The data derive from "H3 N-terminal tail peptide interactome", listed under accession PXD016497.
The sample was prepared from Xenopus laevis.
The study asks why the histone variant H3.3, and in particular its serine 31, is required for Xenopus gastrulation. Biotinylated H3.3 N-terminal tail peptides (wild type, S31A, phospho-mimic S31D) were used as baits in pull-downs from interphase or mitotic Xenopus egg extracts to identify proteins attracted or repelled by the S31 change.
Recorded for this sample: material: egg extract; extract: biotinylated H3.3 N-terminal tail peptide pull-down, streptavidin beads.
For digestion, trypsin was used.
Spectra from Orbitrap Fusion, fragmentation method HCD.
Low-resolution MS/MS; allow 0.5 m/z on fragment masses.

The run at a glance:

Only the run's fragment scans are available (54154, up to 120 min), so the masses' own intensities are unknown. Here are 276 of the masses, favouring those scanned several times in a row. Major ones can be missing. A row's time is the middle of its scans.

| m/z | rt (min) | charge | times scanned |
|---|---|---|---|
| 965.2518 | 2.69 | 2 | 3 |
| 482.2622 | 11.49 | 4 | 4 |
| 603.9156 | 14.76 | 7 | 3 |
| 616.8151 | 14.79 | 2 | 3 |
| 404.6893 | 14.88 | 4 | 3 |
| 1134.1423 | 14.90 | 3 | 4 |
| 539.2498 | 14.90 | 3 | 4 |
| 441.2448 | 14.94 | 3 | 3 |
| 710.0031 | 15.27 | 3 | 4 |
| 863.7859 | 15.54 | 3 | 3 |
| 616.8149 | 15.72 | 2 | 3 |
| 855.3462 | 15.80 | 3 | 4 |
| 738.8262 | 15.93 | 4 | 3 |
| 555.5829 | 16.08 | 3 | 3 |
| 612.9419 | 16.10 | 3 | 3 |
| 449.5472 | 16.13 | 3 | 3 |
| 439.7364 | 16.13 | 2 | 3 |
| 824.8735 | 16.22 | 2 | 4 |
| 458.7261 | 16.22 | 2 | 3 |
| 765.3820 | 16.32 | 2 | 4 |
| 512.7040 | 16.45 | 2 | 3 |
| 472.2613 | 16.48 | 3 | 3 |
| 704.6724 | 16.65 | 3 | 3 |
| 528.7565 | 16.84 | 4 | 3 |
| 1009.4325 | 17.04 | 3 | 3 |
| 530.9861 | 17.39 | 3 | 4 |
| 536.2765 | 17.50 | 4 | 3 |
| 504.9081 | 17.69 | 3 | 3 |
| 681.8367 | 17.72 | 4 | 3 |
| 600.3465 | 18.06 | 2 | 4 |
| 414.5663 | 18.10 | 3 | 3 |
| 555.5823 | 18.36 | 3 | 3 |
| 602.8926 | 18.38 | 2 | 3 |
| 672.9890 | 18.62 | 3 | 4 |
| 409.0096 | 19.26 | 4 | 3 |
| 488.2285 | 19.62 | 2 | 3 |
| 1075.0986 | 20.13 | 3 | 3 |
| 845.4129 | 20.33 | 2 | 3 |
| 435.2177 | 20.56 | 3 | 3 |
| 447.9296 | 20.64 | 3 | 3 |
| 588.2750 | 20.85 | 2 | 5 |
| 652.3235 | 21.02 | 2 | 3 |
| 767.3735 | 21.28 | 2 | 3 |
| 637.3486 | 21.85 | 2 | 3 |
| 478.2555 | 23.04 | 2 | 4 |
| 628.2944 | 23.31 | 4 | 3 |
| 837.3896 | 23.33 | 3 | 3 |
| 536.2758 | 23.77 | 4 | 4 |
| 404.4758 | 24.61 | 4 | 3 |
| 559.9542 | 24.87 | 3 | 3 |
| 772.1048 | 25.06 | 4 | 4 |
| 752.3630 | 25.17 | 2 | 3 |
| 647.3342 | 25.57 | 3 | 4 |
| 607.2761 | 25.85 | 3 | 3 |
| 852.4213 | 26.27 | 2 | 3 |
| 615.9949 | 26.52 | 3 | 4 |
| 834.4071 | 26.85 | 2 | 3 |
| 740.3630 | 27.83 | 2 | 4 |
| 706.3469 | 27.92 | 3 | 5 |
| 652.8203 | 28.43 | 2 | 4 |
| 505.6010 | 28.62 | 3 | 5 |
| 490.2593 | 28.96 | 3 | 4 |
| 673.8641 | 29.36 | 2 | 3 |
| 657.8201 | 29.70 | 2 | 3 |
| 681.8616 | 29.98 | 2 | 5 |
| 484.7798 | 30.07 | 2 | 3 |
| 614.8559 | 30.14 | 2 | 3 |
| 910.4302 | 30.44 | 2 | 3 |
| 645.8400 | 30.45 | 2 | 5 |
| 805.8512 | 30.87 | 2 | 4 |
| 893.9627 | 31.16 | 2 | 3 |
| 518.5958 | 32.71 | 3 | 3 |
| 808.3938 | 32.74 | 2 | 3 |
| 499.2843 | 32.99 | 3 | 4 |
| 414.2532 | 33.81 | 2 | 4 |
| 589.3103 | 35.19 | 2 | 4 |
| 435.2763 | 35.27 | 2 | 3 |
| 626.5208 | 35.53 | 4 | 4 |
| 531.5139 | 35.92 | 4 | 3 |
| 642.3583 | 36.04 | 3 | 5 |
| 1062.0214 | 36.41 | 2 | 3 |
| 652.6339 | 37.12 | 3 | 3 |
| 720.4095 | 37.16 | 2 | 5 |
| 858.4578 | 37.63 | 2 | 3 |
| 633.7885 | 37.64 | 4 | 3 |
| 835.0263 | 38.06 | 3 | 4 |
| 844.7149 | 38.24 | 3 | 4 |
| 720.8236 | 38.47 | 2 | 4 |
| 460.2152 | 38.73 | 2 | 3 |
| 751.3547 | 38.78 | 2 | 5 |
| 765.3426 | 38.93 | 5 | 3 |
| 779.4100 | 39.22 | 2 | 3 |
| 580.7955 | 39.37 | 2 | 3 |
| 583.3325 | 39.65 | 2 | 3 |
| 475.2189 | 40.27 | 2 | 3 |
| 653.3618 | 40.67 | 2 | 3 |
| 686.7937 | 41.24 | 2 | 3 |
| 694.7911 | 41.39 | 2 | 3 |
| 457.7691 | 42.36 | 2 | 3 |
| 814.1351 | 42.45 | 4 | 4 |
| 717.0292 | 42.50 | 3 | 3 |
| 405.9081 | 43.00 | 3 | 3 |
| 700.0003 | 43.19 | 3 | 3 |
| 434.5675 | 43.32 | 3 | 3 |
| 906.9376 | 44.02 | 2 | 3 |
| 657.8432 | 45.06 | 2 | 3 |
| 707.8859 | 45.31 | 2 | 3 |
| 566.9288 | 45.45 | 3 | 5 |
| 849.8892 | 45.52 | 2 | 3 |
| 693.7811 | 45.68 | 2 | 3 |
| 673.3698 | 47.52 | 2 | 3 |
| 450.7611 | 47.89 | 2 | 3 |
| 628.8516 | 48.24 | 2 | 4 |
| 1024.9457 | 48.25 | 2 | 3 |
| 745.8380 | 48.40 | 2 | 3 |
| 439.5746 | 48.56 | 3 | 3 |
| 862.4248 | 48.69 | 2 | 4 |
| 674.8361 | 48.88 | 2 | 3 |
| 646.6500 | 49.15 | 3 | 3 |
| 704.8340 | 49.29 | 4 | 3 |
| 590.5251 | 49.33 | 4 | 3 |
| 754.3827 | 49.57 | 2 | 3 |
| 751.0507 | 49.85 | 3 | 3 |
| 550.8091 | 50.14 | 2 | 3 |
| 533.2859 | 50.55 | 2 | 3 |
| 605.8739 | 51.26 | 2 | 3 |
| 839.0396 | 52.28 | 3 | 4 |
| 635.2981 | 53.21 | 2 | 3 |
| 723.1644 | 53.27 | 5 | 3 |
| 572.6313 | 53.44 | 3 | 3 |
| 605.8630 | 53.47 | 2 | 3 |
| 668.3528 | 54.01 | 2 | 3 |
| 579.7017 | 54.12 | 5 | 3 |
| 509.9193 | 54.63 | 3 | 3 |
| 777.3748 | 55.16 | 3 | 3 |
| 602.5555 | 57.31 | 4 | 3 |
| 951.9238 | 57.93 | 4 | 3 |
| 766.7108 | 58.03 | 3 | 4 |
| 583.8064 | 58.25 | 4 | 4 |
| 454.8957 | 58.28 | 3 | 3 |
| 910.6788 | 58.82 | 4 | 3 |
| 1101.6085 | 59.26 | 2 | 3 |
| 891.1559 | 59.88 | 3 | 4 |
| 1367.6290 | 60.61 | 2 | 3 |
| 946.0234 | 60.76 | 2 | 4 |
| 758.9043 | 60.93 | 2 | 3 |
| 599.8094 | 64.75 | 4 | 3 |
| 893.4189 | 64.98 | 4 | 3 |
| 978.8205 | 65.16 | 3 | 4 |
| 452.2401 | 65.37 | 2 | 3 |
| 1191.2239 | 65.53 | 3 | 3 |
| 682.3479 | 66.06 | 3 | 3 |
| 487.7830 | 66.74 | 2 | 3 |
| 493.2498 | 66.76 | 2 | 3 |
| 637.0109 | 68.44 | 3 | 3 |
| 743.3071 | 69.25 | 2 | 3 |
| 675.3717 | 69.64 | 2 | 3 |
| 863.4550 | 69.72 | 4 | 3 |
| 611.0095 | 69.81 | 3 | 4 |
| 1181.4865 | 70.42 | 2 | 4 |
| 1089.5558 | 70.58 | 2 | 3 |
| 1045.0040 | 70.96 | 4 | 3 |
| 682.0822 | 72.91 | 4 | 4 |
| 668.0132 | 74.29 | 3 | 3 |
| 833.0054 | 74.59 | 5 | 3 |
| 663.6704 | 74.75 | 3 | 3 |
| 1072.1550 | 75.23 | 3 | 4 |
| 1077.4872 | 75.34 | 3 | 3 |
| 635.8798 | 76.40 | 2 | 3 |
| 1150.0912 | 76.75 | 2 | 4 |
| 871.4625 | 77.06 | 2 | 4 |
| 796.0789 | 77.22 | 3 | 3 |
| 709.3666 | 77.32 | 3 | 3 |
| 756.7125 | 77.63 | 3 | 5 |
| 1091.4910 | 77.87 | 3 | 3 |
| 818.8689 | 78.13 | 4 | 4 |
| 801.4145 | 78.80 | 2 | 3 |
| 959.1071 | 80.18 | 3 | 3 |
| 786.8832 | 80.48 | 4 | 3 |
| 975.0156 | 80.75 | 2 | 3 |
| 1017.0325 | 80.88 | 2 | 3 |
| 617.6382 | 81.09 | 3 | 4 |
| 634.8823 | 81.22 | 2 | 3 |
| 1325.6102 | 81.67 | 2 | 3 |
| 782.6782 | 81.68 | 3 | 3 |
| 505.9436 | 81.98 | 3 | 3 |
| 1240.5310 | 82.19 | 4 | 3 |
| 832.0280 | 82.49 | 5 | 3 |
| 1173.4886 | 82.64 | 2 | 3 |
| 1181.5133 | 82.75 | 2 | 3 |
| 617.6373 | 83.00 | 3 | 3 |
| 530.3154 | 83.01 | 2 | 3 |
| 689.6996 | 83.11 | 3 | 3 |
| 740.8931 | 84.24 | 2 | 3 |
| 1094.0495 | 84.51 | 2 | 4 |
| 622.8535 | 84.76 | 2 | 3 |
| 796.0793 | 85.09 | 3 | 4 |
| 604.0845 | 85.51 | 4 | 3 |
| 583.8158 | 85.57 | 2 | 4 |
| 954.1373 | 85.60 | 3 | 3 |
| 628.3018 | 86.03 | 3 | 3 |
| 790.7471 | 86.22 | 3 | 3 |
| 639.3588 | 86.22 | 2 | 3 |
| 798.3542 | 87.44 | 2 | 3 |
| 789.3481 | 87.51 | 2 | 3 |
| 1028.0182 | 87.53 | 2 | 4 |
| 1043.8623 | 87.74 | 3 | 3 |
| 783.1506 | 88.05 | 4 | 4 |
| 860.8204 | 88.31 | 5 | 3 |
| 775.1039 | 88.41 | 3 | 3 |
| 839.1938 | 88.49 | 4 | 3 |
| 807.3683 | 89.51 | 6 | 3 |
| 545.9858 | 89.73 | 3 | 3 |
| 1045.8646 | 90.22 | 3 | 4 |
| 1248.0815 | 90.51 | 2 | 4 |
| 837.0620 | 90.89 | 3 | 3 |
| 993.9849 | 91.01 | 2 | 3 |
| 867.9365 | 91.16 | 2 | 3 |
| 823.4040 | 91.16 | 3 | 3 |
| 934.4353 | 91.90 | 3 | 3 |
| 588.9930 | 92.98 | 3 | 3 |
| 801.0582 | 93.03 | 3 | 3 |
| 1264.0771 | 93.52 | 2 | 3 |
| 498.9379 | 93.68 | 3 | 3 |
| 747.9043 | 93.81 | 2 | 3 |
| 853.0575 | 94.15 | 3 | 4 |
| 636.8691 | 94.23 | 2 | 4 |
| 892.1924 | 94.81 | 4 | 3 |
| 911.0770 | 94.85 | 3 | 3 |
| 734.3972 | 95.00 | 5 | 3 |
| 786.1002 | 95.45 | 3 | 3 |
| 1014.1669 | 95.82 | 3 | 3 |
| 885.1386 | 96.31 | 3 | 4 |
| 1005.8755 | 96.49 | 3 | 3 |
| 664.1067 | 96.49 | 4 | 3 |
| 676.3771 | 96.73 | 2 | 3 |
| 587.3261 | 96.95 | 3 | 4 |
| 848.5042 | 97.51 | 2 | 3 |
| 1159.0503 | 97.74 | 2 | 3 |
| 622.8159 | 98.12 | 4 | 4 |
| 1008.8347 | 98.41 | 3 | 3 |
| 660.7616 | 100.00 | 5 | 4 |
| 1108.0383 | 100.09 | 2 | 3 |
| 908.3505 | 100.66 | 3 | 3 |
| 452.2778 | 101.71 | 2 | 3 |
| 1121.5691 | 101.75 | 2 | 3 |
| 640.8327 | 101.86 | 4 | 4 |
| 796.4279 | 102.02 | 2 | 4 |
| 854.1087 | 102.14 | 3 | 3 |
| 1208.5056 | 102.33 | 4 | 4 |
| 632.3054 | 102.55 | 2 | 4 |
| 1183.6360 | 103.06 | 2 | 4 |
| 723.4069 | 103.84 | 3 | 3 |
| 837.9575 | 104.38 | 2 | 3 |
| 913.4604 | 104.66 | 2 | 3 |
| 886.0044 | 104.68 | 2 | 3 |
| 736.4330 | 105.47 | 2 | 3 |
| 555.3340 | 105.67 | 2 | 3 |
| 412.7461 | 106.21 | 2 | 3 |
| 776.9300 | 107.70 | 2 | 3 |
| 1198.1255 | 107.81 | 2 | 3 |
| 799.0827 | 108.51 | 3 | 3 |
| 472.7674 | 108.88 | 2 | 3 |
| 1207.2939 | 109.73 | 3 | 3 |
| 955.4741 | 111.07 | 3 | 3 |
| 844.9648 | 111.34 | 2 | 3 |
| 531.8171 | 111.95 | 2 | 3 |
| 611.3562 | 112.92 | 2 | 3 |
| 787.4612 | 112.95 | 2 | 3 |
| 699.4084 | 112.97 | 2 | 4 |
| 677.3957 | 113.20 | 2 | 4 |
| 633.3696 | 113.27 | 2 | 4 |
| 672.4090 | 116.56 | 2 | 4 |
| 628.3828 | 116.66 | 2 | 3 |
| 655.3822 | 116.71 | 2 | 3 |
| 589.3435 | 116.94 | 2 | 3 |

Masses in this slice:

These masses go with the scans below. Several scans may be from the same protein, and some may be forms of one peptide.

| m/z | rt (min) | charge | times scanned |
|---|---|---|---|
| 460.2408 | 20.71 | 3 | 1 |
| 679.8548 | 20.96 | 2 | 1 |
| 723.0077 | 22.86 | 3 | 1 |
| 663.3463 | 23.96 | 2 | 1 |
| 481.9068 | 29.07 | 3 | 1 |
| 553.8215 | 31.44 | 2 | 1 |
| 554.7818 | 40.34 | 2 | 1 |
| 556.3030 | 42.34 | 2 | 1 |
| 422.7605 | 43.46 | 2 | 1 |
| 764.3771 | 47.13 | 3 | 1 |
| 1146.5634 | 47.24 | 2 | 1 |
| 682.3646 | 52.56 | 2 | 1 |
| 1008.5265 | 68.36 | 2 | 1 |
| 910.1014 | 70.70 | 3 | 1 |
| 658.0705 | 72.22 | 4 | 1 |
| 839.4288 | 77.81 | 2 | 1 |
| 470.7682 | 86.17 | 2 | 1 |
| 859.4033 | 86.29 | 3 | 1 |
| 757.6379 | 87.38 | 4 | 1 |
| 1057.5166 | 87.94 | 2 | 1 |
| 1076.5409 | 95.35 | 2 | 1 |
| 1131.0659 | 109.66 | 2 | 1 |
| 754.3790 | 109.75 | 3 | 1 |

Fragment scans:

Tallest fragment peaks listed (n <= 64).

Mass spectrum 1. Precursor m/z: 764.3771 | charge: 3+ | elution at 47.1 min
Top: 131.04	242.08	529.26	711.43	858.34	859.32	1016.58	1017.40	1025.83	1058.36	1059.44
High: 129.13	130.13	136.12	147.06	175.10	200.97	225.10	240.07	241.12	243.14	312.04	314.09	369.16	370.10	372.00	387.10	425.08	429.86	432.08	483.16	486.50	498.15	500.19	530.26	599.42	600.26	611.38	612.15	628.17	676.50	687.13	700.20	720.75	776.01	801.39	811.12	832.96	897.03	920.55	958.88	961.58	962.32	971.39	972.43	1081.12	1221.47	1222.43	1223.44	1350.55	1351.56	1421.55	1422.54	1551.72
Plausible peptides:
  IQQEELEAEYSLGNSAPKER (prob. 0.99)
Source protein: Bystin (XELAEV_18014885mg, A0A974HVV3)
Fragment assignments: {"immonium Y": 136.12, "y1": 175.10, "b2": 242.08, "y8(2+)": 429.86, "y3": 432.08, "y9(2+)": 486.50, "y4": 529.26, "y4 isotope": 530.26, "y5": 600.26, "y11(2+)": 611.38, "b5": 628.17, "y6": 687.13, "y13(2+)": 711.43, "y14(2+)": 776.01, "y7": 801.39, "y8": 858.34, "y16(2+)": 897.03, "y17(2+)": 961.58, "y9": 971.39, "y18(2+)": 1025.83, "y10": 1058.36, "y10 isotope": 1059.44, "y11": 1221.47, "y11 isotope": 1222.43, "y12": 1350.55, "y12 isotope": 1351.56, "y13": 1421.55, "y13 isotope": 1422.54}

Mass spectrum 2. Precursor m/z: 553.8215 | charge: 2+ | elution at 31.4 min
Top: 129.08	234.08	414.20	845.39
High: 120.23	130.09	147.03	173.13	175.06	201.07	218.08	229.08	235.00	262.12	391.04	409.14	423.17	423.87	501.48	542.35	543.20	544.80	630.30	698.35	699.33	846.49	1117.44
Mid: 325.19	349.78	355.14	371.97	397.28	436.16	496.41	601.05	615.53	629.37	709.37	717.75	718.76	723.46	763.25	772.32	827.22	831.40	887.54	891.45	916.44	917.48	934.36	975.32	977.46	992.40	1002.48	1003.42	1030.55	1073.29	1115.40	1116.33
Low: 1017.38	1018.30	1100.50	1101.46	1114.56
Plausible peptides:
  NFFGVKPVAK (prob. 0.99)
Source protein: Replication factor C subunit 1 (rfc1.L, A0A974DXM6)
Fragment assignments: {"y1-18": 129.08, "y1": 147.03, "y2-17": 201.07, "y2": 218.08, "a2": 234.08, "b2": 262.12, "y7(2+)": 349.78, "b3-18": 391.04, "y4-17": 397.28, "b3": 409.14, "y4": 414.20, "y8(2+)": 423.17, "y5": 542.35, "precursor-18(2+)": 544.80, "y7": 698.35, "b7-18": 772.32, "y8": 845.39, "y9": 992.40}

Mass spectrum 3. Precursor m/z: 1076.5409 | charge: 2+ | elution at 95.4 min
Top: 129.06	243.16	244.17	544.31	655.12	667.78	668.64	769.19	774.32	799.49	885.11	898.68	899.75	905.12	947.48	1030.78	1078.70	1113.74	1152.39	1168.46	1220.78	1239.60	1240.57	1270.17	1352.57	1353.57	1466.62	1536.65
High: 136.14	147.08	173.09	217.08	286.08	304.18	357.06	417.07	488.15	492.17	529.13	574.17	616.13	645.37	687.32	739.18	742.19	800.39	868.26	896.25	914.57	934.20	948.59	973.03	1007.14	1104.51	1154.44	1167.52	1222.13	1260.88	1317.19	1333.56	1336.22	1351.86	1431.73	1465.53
Plausible peptides:
  SSELQAALLSGNLVNYCQNK (prob. 0.99)
Source protein: Protein transport protein Sec31A (XELAEV_18037117mg, A0A974CBZ2)
Fragment assignments: {"y1": 147.08, "b4": 417.07, "y4": 492.17, "b6": 616.13, "y5": 655.12, "b7": 687.32, "y6": 769.19, "y7": 868.26, "y10": 1152.39, "y11": 1239.60, "y11 isotope": 1240.57, "y12": 1352.57, "y12 isotope": 1353.57, "y13": 1465.53, "y14": 1536.65}

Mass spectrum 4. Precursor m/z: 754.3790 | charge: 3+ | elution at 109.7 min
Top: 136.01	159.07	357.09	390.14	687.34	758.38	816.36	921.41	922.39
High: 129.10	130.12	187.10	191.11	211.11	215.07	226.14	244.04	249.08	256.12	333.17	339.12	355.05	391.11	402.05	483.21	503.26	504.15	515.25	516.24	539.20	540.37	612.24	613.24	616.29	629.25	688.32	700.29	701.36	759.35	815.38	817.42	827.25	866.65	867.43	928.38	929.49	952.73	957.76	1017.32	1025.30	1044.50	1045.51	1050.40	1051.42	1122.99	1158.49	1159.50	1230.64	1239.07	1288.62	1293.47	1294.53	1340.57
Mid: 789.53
Plausible peptides:
  AALTPQEQEGWEYAALIGWK (prob. 0.99)
Source protein: Myoferlin isoform X1 (myof.L, A0A8J0T9Y7)
Fragment assignments: {"immonium Y": 136.01, "immonium W": 159.07, "b3": 256.12, "y2": 333.17, "b4-18": 339.12, "b4": 357.09, "y3": 390.14, "y4": 503.26, "y4 isotope": 504.15, "y5": 616.29, "y6": 687.34, "y6 isotope": 688.32, "y7": 758.38, "y7 isotope": 759.35, "y8": 921.41, "y8 isotope": 922.39, "y16(2+)": 952.73, "b10": 1025.30, "y9": 1050.40, "y9 isotope": 1051.42, "y11": 1293.47, "y11 isotope": 1294.53, "b12": 1340.57}

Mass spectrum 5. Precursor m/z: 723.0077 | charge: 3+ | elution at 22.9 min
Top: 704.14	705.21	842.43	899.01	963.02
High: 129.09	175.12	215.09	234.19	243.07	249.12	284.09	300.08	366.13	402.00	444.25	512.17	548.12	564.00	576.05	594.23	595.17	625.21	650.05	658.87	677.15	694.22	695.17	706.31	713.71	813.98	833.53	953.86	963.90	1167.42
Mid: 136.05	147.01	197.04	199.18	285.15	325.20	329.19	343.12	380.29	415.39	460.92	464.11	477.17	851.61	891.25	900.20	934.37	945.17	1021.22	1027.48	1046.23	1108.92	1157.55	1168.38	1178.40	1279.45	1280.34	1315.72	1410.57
Plausible peptides:
  LEGALGTDMTEDEEKKGSEK (prob. 0.99)
Source protein: Myoferlin isoform X1 (myof.L, A0A8J0T9Y7)
Fragment assignments: {"y1-18": 129.09, "y1": 147.01, "a2": 215.09, "b2": 243.07, "b3": 300.08, "y5": 548.12, "y14(2+)": 813.98, "y15-18(2+)": 833.53, "y15(2+)": 842.43, "y16(2+)": 899.01, "y8 or y17(2+)": 934.37, "y18(2+)": 963.02, "y19(2+)": 1027.48, "y10": 1178.40, "y11": 1279.45, "y11 isotope": 1280.34, "y12": 1410.57}

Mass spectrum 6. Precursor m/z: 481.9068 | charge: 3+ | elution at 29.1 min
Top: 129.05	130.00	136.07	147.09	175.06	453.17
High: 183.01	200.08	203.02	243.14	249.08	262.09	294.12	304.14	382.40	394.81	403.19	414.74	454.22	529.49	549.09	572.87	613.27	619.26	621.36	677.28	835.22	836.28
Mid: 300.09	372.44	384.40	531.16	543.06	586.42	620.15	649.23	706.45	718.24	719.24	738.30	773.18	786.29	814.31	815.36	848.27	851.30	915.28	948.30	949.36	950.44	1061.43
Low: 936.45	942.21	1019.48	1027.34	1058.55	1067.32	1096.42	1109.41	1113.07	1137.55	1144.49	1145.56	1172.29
Plausible peptides:
  MAPSDQHGAAAIFK (prob. 0.99)
Source protein: Myoferlin isoform X1 (myof.L, A0A8J0T9Y7)
Fragment assignments: {"y1-18": 129.05, "y1": 147.09, "a2": 175.06, "b2": 203.02, "y2": 294.12, "b3": 300.09, "y11(3+)": 382.40, "b7(2+)": 384.40, "y12(3+)": 414.74, "y10(2+)": 529.49, "y5-18": 531.16, "y5": 549.09, "y11(2+)": 572.87, "y12(2+)": 621.36, "b13(2+)": 649.23, "y7": 677.28, "y8": 814.31, "y8 isotope": 815.36, "b10-18": 948.30, "b11-18": 1019.48, "y11": 1144.49}

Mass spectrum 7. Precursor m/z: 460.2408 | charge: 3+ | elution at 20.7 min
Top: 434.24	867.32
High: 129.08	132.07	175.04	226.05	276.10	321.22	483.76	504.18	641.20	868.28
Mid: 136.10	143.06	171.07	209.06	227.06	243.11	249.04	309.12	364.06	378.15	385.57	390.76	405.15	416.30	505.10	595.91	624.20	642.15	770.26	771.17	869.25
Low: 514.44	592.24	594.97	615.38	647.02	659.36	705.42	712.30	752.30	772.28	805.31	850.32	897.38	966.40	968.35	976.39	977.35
Plausible peptides:
  NQGLVPEHVETR (prob. 0.99)
Source protein: Myoferlin isoform X1 (myof.L, A0A8J0T9Y7)
Fragment assignments: {"y1": 175.04, "b2-17": 226.05, "b2": 243.11, "y2": 276.10, "y5(2+)": 321.22, "y6(2+)": 385.57, "y3": 405.15, "y7(2+)": 434.24, "y8(2+)": 483.76, "y4": 504.18, "y4 isotope": 505.10, "b6-17": 592.24, "y5": 641.20, "y5 isotope": 642.15, "y6-18": 752.30, "y6": 770.26, "y6 isotope": 771.17, "y7": 867.32, "y7 isotope": 868.28, "y8": 966.40}

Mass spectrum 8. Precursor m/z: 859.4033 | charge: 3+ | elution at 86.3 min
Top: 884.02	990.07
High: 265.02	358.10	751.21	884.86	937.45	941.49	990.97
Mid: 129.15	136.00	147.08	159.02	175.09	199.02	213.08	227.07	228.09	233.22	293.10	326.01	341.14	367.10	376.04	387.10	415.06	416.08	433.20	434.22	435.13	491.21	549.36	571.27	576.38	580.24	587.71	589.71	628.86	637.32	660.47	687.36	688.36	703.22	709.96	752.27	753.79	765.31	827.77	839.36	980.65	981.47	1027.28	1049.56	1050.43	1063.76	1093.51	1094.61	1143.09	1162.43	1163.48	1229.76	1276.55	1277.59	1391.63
Plausible peptides:
  EYTGFPDPYDDLNLGKGEGVAYR (prob. 0.99)
Source protein: Myoferlin isoform X1 (myof.L, A0A8J0T9Y7)
Fragment assignments: {"immonium Y": 136.00, "b2(2+)": 147.08, "y1": 175.09, "a2": 265.02, "b2": 293.10, "b3-18 or y7(2+)": 376.04, "b4-18": 433.20, "y4-17": 491.21, "b5-18": 580.24, "y16(3+)": 589.71, "y18(3+)": 660.47, "y13-18(2+)": 687.36, "y7": 751.21, "y7 isotope": 752.27, "y14(2+)": 753.79, "y16(2+)": 884.02, "y17(2+)": 941.49, "y18-17(2+) or y18-18(2+)": 981.47, "y18(2+)": 990.07, "y10": 1049.56, "y19(2+)": 1063.76, "y11": 1163.48, "y12": 1276.55, "y12 isotope": 1277.59, "y13": 1391.63}

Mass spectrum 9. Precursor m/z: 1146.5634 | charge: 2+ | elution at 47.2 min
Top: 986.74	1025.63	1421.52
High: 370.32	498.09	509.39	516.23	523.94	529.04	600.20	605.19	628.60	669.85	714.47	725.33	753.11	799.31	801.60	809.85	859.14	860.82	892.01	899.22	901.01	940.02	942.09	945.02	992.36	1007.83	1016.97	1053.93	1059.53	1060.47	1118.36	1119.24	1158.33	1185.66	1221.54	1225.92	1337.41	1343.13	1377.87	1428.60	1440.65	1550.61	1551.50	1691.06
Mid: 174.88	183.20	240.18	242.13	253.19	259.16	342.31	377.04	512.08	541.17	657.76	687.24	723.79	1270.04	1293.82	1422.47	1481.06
Plausible peptides:
  IQQEELEAEYSLGNSAPKER at M+1 (prob. 0.99)
Source protein: Bystin (XELAEV_18014885mg, A0A974HVV3)
Fragment assignments: {"y1": 174.88, "b2": 242.13, "y4-17": 512.08, "y4": 529.04, "y5": 600.20, "y6": 687.24, "y18(2+)": 1025.63, "y11": 1221.54, "y13": 1421.52, "y13 isotope": 1422.47, "y14": 1550.61, "y14 isotope": 1551.50}

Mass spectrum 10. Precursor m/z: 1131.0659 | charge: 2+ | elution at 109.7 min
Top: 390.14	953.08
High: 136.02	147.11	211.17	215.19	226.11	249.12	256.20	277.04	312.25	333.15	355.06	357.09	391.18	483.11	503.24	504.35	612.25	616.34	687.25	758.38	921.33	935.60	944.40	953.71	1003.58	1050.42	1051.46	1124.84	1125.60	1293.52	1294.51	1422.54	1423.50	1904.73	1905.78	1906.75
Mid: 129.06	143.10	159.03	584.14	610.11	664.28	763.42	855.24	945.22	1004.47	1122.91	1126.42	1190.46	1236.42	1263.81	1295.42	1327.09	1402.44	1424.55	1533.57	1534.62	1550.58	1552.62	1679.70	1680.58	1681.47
The same neutral mass as scan 4, at another charge and at about the same time. Shared peaks include scan 4's y4, y5, y6, y7, y8, y9, y11 and y16(2+).
Plausible peptides:
  AALTPQEQEGWEYAALIGWK (prob. 0.99)
Source protein: Myoferlin isoform X1 (myof.L, A0A8J0T9Y7)
Fragment assignments: {"y1-18": 129.06, "immonium Y": 136.02, "b2": 143.10, "y1": 147.11, "immonium W": 159.03, "b3": 256.20, "y2": 333.15, "b4": 357.09, "y3": 390.14, "y3 isotope": 391.18, "y4": 503.24, "y4 isotope": 504.35, "y5": 616.34, "y6": 687.25, "y7": 758.38, "y8": 921.33, "y16(2+)": 953.08, "y17(2+)": 1003.58, "y9": 1050.42, "y10": 1236.42, "y11": 1293.52, "y11 isotope": 1294.51, "y12": 1422.54, "y12 isotope": 1423.50, "y13-17": 1533.57, "y13-17 isotope": 1534.62, "y13": 1550.58, "y14": 1679.70, "y16": 1904.73, "y16 isotope": 1905.78}

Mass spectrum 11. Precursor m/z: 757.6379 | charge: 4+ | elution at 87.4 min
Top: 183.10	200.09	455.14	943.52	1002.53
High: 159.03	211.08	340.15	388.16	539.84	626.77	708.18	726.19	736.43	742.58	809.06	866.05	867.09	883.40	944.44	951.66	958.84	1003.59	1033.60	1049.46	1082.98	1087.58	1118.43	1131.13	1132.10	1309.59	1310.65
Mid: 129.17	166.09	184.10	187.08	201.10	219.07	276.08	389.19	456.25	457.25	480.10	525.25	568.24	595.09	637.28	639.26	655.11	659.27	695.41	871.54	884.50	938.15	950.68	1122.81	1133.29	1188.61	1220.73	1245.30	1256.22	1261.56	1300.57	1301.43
Plausible peptides:
  AQPIEDISAVSWNQQVQHILSSAHPSGK (prob. 0.99)
Source protein: Protein transport protein Sec31A (XELAEV_18037117mg, A0A974CBZ2)
Fragment assignments: {"y1-18": 129.17, "immonium W": 159.03, "b2-17": 183.10, "y2-17": 187.08, "b2": 200.09, "y4": 388.16, "y4 isotope": 389.19, "y5": 525.25, "y15(3+)": 539.84, "b6-17": 637.28, "y15(2+)": 809.06, "y16(2+)": 866.05, "y9": 883.40, "y26(3+)": 943.52, "y17(2+)": 958.84, "y18(2+)": 1002.53, "y20(2+)": 1087.58, "y21(2+)": 1131.13, "y23(2+)": 1245.30, "y12": 1261.56, "y24(2+)": 1309.59}

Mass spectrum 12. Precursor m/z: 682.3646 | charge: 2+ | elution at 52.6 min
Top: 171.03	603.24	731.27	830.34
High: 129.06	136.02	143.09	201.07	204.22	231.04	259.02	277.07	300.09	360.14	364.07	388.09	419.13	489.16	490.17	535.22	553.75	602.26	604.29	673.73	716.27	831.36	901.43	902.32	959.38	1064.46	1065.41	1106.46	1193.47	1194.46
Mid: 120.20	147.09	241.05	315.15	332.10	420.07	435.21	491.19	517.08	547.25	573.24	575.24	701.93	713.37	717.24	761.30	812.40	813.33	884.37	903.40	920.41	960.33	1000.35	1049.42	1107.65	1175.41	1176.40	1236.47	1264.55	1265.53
Plausible peptides:
  VAEYANLLASQGK (prob. 0.99)
Source protein: Protein transport protein Sec31A (XELAEV_18037117mg, A0A974CBZ2)
Fragment assignments: {"y1-18": 129.06, "immonium Y": 136.02, "a2": 143.09, "y1": 147.09, "b2": 171.03, "y2": 204.22, "b3": 300.09, "y3-17": 315.15, "y3": 332.10, "y4": 419.13, "y4 isotope": 420.07, "a4": 435.21, "y5": 490.17, "y5 isotope": 491.19, "y6": 603.24, "y6 isotope": 604.29, "y7": 716.27, "y7 isotope": 717.24, "b7": 761.30, "y8-18": 812.40, "y8-17": 813.33, "y8": 830.34, "y8 isotope": 831.36, "y9-17": 884.37, "y9": 901.43, "y9 isotope": 902.32, "y10": 1064.46, "y10 isotope": 1065.41, "y11-18": 1175.41, "y11-17": 1176.40, "y11": 1193.47, "y11 isotope": 1194.46, "y12": 1264.55, "y12 isotope": 1265.53}

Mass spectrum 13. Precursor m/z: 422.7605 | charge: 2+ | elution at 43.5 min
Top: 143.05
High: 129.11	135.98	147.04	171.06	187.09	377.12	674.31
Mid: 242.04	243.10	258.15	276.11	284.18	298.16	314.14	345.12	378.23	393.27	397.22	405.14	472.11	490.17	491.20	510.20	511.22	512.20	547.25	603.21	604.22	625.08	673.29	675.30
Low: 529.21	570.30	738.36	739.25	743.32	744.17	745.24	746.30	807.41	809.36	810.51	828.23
Plausible peptides:
  GLALLTEK (prob. 0.99)
Source protein: Myoferlin isoform X1 (myof.L, A0A8J0T9Y7)
Fragment assignments: {"y1-18": 129.11, "a2": 143.05, "y1": 147.04, "b2": 171.06, "b3": 242.04, "y2-18": 258.15, "y2": 276.11, "y3": 377.12, "y3 isotope": 378.23, "y4-18": 472.11, "y4": 490.17, "y5": 603.21, "y5 isotope": 604.22, "y6": 674.31, "y6 isotope": 675.30}

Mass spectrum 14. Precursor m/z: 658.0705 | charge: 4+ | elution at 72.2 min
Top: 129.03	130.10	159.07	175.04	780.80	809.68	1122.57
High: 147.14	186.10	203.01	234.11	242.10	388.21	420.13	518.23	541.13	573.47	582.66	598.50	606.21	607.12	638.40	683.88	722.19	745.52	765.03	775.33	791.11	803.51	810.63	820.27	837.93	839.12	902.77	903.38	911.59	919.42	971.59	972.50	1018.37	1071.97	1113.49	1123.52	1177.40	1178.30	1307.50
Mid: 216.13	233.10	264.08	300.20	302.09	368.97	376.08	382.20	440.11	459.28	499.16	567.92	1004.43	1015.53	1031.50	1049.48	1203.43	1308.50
Plausible peptides:
  MASPTTVHLQEKEEEVVDWWSK (prob. 0.99)
Source protein: Myoferlin isoform X1 (myof.L, A0A8J0T9Y7)
Fragment assignments: {"y1-18": 129.03, "y1": 147.14, "immonium W": 159.07, "a2": 175.04, "b2": 203.01, "y2-18": 216.13, "y2": 234.11, "y3": 420.13, "b11(2+)": 598.50, "y4": 606.21, "y19(3+)": 780.80, "b14(2+)": 791.11, "y20(3+)": 809.68, "y6": 820.27, "y14(2+)": 903.38, "y7": 919.42, "y15(2+)": 971.59, "y8-17": 1031.50, "b10-17": 1049.48, "y17(2+)": 1071.97, "y9": 1177.40}

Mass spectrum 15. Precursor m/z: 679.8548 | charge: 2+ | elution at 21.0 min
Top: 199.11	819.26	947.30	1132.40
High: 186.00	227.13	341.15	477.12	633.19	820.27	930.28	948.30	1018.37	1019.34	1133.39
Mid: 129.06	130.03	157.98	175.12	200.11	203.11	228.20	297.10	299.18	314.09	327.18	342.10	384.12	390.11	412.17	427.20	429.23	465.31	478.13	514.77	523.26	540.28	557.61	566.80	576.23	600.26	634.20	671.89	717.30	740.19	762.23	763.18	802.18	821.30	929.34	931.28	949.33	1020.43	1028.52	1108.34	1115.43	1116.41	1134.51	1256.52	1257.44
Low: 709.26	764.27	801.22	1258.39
Plausible peptides:
  LLNAQGEGVSSQR (prob. 0.99)
Source protein: Protein transport protein Sec31A (XELAEV_18037117mg, A0A974CBZ2)
Fragment assignments: {"y1-17": 157.98, "y1": 175.12, "a2": 199.11, "b2": 227.13, "b3": 341.15, "a4": 384.12, "y3": 390.11, "b4": 412.17, "y9-18(2+)": 465.31, "y4": 477.12, "y4 isotope": 478.13, "b5-17": 523.26, "b5": 540.28, "y11-18(2+)": 557.61, "y11(2+)": 566.80, "y5": 576.23, "y6": 633.19, "y6 isotope": 634.20, "b7-17": 709.26, "y7": 762.23, "y7 isotope": 763.18, "y8-18": 801.22, "y8-17": 802.18, "y8": 819.26, "y8 isotope": 820.27, "y9-18": 929.34, "y9-17": 930.28, "y9-17 isotope": 931.28, "y9": 947.30, "y9 isotope": 948.30, "y10": 1018.37, "y10 isotope": 1019.34, "y11-17": 1115.43, "y11": 1132.40, "y11 isotope": 1133.39}

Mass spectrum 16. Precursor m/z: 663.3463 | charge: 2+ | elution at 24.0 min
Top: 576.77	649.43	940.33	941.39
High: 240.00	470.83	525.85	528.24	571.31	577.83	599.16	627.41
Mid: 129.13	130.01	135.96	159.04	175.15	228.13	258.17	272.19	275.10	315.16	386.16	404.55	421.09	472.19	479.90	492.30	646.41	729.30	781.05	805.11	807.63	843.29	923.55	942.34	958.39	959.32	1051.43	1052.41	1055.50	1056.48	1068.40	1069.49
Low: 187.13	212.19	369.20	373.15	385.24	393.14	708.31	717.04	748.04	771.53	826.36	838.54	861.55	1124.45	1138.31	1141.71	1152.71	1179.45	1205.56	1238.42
Plausible peptides:
  ASVQPNQESLPR (prob. 0.99)
Source protein: Protein transport protein Sec31A (XELAEV_18037117mg, A0A974CBZ2)
Fragment assignments: {"b2": 159.04, "y1": 175.15, "b3-18": 240.00, "b3": 258.17, "y2": 272.19, "b4-17": 369.20, "y3": 385.24, "b4": 386.16, "y8(2+)": 470.83, "y4": 472.19, "y9-18(2+)": 525.85, "b7-17": 708.31, "y6": 729.30, "y7": 843.29, "y8": 940.33, "y9-17": 1051.43, "y9-17 isotope": 1052.41, "y9": 1068.40, "y9 isotope": 1069.49}

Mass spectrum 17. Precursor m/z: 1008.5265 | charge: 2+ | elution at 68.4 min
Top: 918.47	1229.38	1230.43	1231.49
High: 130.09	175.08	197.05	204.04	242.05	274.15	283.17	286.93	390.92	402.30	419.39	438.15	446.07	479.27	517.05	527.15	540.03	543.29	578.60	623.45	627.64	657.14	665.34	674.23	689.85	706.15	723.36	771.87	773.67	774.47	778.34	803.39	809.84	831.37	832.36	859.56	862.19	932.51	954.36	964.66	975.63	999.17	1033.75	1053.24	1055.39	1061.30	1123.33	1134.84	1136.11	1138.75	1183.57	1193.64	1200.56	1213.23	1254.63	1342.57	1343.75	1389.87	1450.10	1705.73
Plausible peptides:
  LAAAM[Oxidation]SILPVDSQETAVQR (prob. 0.90)
Source protein: Protein transport protein Sec31A (XELAEV_18037117mg, A0A974CBZ2)
Fragment assignments: {"y1": 175.08, "y3": 402.30, "a5": 446.07, "b6-18": 543.29, "b7": 674.23, "y14(2+)": 771.87, "y7": 831.37, "y7 isotope": 832.36, "y8": 918.47, "y11": 1229.38, "y11 isotope": 1230.43, "y12": 1342.57, "y12 isotope": 1343.75}

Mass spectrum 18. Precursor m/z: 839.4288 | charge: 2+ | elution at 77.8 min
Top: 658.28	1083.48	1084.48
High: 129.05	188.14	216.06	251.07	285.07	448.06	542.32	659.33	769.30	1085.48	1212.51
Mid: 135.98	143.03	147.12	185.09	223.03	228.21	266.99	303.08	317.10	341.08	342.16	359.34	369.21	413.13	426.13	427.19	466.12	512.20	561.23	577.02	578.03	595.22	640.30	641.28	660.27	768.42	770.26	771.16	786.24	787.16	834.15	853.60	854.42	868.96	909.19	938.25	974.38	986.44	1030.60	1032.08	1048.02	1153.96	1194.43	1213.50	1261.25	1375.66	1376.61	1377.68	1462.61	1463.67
Plausible peptides:
  NTSYEPSIQPPFGLK (prob. 0.99)
Source protein: Protein transport protein Sec31A (XELAEV_18037117mg, A0A974CBZ2)
Fragment assignments: {"y1-18": 129.05, "immonium Y": 135.98, "y1": 147.12, "a2": 188.14, "b2": 216.06, "b3-18": 285.07, "b3": 303.08, "y3": 317.10, "b4-18": 448.06, "b4": 466.12, "y10(2+)": 542.32, "y5": 561.23, "b5-18": 577.02, "b5-17": 578.03, "b5": 595.22, "y6-18": 640.30, "y6": 658.28, "y6 isotope": 659.33, "y7-18": 768.42, "y7-17": 769.30, "y7-17 isotope": 770.26, "y7": 786.24, "y7 isotope": 787.16, "y9": 986.44, "y10": 1083.48, "y10 isotope": 1084.48, "y11": 1212.51, "y11 isotope": 1213.50, "y12": 1375.66, "y12 isotope": 1376.61, "y13": 1462.61, "y13 isotope": 1463.67}

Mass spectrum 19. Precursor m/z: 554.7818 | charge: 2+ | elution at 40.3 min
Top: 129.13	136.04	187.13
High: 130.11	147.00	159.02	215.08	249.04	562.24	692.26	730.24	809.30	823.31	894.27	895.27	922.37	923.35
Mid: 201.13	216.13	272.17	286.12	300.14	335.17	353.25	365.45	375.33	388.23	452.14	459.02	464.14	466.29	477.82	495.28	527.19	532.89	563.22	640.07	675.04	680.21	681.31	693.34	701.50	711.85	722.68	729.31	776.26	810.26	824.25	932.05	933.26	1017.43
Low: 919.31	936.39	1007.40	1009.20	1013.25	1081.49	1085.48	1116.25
Plausible peptides:
  TLAMLDETSK (prob. 0.98)
Source protein: Replication factor C subunit 1 (rfc1.L, A0A974DXM6)
Fragment assignments: {"y1-18": 129.13, "y1": 147.00, "a2": 187.13, "b2": 215.08, "b3": 286.12, "y3": 335.17, "y4": 464.14, "y5-17": 562.24, "y6": 692.26, "y7": 823.31, "y7 isotope": 824.25, "y8": 894.27, "y9": 1007.40}

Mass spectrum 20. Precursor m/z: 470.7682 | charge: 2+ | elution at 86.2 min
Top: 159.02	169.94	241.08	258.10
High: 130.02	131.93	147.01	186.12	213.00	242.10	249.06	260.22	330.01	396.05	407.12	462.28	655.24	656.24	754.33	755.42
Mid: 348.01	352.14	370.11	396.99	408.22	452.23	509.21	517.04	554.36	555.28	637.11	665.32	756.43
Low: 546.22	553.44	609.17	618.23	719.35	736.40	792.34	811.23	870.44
Plausible peptides:
  WVTFFLK (prob. 0.98)
Source protein: Myoferlin isoform X1 (myof.L, A0A8J0T9Y7)
Fragment assignments: {"y1-17": 130.02, "y1": 147.01, "a2": 258.10, "y2": 260.22, "b3-17": 370.11, "y3": 407.12, "y4": 554.36, "y5": 655.24, "y6-18": 736.40, "y6": 754.33}

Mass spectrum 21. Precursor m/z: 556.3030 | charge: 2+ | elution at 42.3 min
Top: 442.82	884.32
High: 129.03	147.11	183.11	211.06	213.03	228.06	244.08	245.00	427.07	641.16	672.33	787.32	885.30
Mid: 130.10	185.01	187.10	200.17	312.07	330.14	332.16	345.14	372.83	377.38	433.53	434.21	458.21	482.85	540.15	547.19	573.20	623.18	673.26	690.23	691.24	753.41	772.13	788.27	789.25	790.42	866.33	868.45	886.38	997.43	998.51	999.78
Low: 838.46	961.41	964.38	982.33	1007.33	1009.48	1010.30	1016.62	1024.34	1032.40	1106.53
Plausible peptides:
  LNPDVDITPK (prob. 0.99)
Source protein: Myoferlin isoform X1 (myof.L, A0A8J0T9Y7)
Fragment assignments: {"y1-18": 129.03, "y1": 147.11, "a2": 200.17, "b2-17": 211.06, "b2": 228.06, "y2": 244.08, "y3": 345.14, "y8(2+)": 442.82, "y4": 458.21, "precursor-18(2+)": 547.19, "y5": 573.20, "y6": 672.33, "y6 isotope": 673.26, "y7": 787.32, "y7 isotope": 788.27, "y8-18": 866.33, "b8": 868.45, "y8": 884.32}

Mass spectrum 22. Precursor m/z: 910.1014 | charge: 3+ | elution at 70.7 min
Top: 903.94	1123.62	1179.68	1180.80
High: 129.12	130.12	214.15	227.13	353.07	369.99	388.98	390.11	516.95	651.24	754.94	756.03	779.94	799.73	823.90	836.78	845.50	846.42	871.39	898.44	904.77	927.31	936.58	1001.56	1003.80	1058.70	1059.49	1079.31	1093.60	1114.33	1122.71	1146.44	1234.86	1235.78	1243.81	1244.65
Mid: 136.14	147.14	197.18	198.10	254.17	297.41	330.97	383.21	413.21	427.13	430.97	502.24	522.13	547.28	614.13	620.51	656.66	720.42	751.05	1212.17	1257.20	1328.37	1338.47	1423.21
Plausible peptides:
  QLQLEEDAELERQLHEDEEFAR at M+1 (prob. 0.99)
Source protein: Replication factor C subunit 1 (rfc1.L, A0A974DXM6)
Fragment assignments: {"y3(2+)": 197.18, "a2": 214.15, "y8(2+)": 516.95, "y4": 522.13, "y5": 651.24, "y12(2+)": 779.94, "y13(2+)": 836.78, "precursor-18(3+)": 903.94, "b8": 927.31, "y15(2+)": 936.58, "y17(2+)": 1058.70, "y19(2+)": 1179.68, "y20(2+)": 1243.81}

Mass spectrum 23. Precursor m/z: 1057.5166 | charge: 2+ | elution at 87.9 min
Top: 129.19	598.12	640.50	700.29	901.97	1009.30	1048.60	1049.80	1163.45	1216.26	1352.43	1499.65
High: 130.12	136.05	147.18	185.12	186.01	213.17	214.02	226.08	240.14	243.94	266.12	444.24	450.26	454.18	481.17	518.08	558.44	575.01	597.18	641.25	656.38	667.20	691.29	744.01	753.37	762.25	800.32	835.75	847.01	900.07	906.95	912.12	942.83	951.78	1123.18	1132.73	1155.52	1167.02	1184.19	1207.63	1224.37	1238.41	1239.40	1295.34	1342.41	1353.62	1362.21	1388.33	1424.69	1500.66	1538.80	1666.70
Plausible peptides:
  QTATNVFGANTPIVSCTFDK (prob. 0.99)
Source protein: Myoferlin isoform X1 (myof.L, A0A8J0T9Y7)
Fragment assignments: {"y1": 147.18, "b6-18": 597.18, "b6-17": 598.12, "y6": 700.29, "b7": 762.25, "y8": 912.12, "y18(2+)": 942.83, "y9": 1009.30, "precursor-18(2+)": 1048.60, "y11": 1224.37, "y12": 1295.34, "y13": 1352.43, "y13 isotope": 1353.62, "y14": 1499.65, "y14 isotope": 1500.66}

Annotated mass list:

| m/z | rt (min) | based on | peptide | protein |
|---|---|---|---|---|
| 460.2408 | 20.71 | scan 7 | NQGLVPEHVETR | myof.L |
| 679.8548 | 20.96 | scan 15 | LLNAQGEGVSSQR | Protein transport protein Sec31A (A0A974CBZ2) |
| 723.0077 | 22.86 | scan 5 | LEGALGTDMTEDEEKKGSEK | myof.L |
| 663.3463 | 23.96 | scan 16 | ASVQPNQESLPR | Protein transport protein Sec31A (A0A974CBZ2) |
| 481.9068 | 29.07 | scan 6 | MAPSDQHGAAAIFK | myof.L |
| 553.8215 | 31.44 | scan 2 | NFFGVKPVAK | rfc1.L |
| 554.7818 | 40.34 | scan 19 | TLAMLDETSK | rfc1.L |
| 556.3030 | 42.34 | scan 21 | LNPDVDITPK | myof.L |
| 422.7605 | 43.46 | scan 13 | GLALLTEK | myof.L |
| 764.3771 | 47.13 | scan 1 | IQQEELEAEYSLGNSAPKER | Bystin (A0A974HVV3) |
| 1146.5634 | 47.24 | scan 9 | IQQEELEAEYSLGNSAPKER at M+1 | Bystin (A0A974HVV3) |
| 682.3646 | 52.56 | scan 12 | VAEYANLLASQGK | Protein transport protein Sec31A (A0A974CBZ2) |
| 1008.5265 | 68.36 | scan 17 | LAAAM[Oxidation]SILPVDSQETAVQR | Protein transport protein Sec31A (A0A974CBZ2) |
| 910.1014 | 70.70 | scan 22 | QLQLEEDAELERQLHEDEEFAR at M+1 | rfc1.L |
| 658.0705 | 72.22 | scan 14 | MASPTTVHLQEKEEEVVDWWSK | myof.L |
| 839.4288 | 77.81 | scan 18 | NTSYEPSIQPPFGLK | Protein transport protein Sec31A (A0A974CBZ2) |
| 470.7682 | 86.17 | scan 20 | WVTFFLK | myof.L |
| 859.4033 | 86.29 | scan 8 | EYTGFPDPYDDLNLGKGEGVAYR | myof.L |
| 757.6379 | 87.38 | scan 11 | AQPIEDISAVSWNQQVQHILSSAHPSGK | Protein transport protein Sec31A (A0A974CBZ2) |
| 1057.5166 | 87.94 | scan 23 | QTATNVFGANTPIVSCTFDK | myof.L |
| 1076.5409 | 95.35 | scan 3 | SSELQAALLSGNLVNYCQNK | Protein transport protein Sec31A (A0A974CBZ2) |
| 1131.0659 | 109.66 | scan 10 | AALTPQEQEGWEYAALIGWK | myof.L |
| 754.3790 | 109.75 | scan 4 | AALTPQEQEGWEYAALIGWK | myof.L |

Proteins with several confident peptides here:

- Scans 2, 19 and 22: 3 peptides of Replication factor C subunit 1 (rfc1.L, A0A974DXM6). These scans cover residues 5-14 and 196-227 of its 1147 residues.
- Scans 3, 11, 12, 15, 16, 17 and 18: 7 peptides of Protein transport protein Sec31A (XELAEV_18037117mg, A0A974CBZ2). These scans cover residues 164-191, 411-422, 439-458, 749-780 and 785-812 of its 1213 residues.
- Scans 4, 5, 6, 7, 8, 10, 13, 14, 20, 21 and 23: 10 peptides of Myoferlin isoform X1 (myof.L, A0A8J0T9Y7). These scans cover residues 103-110, 356-362, 514-536, 1040-1059, 1079-1132, 1235-1244, 1465-1486 and 1764-1775 of its 2086 residues.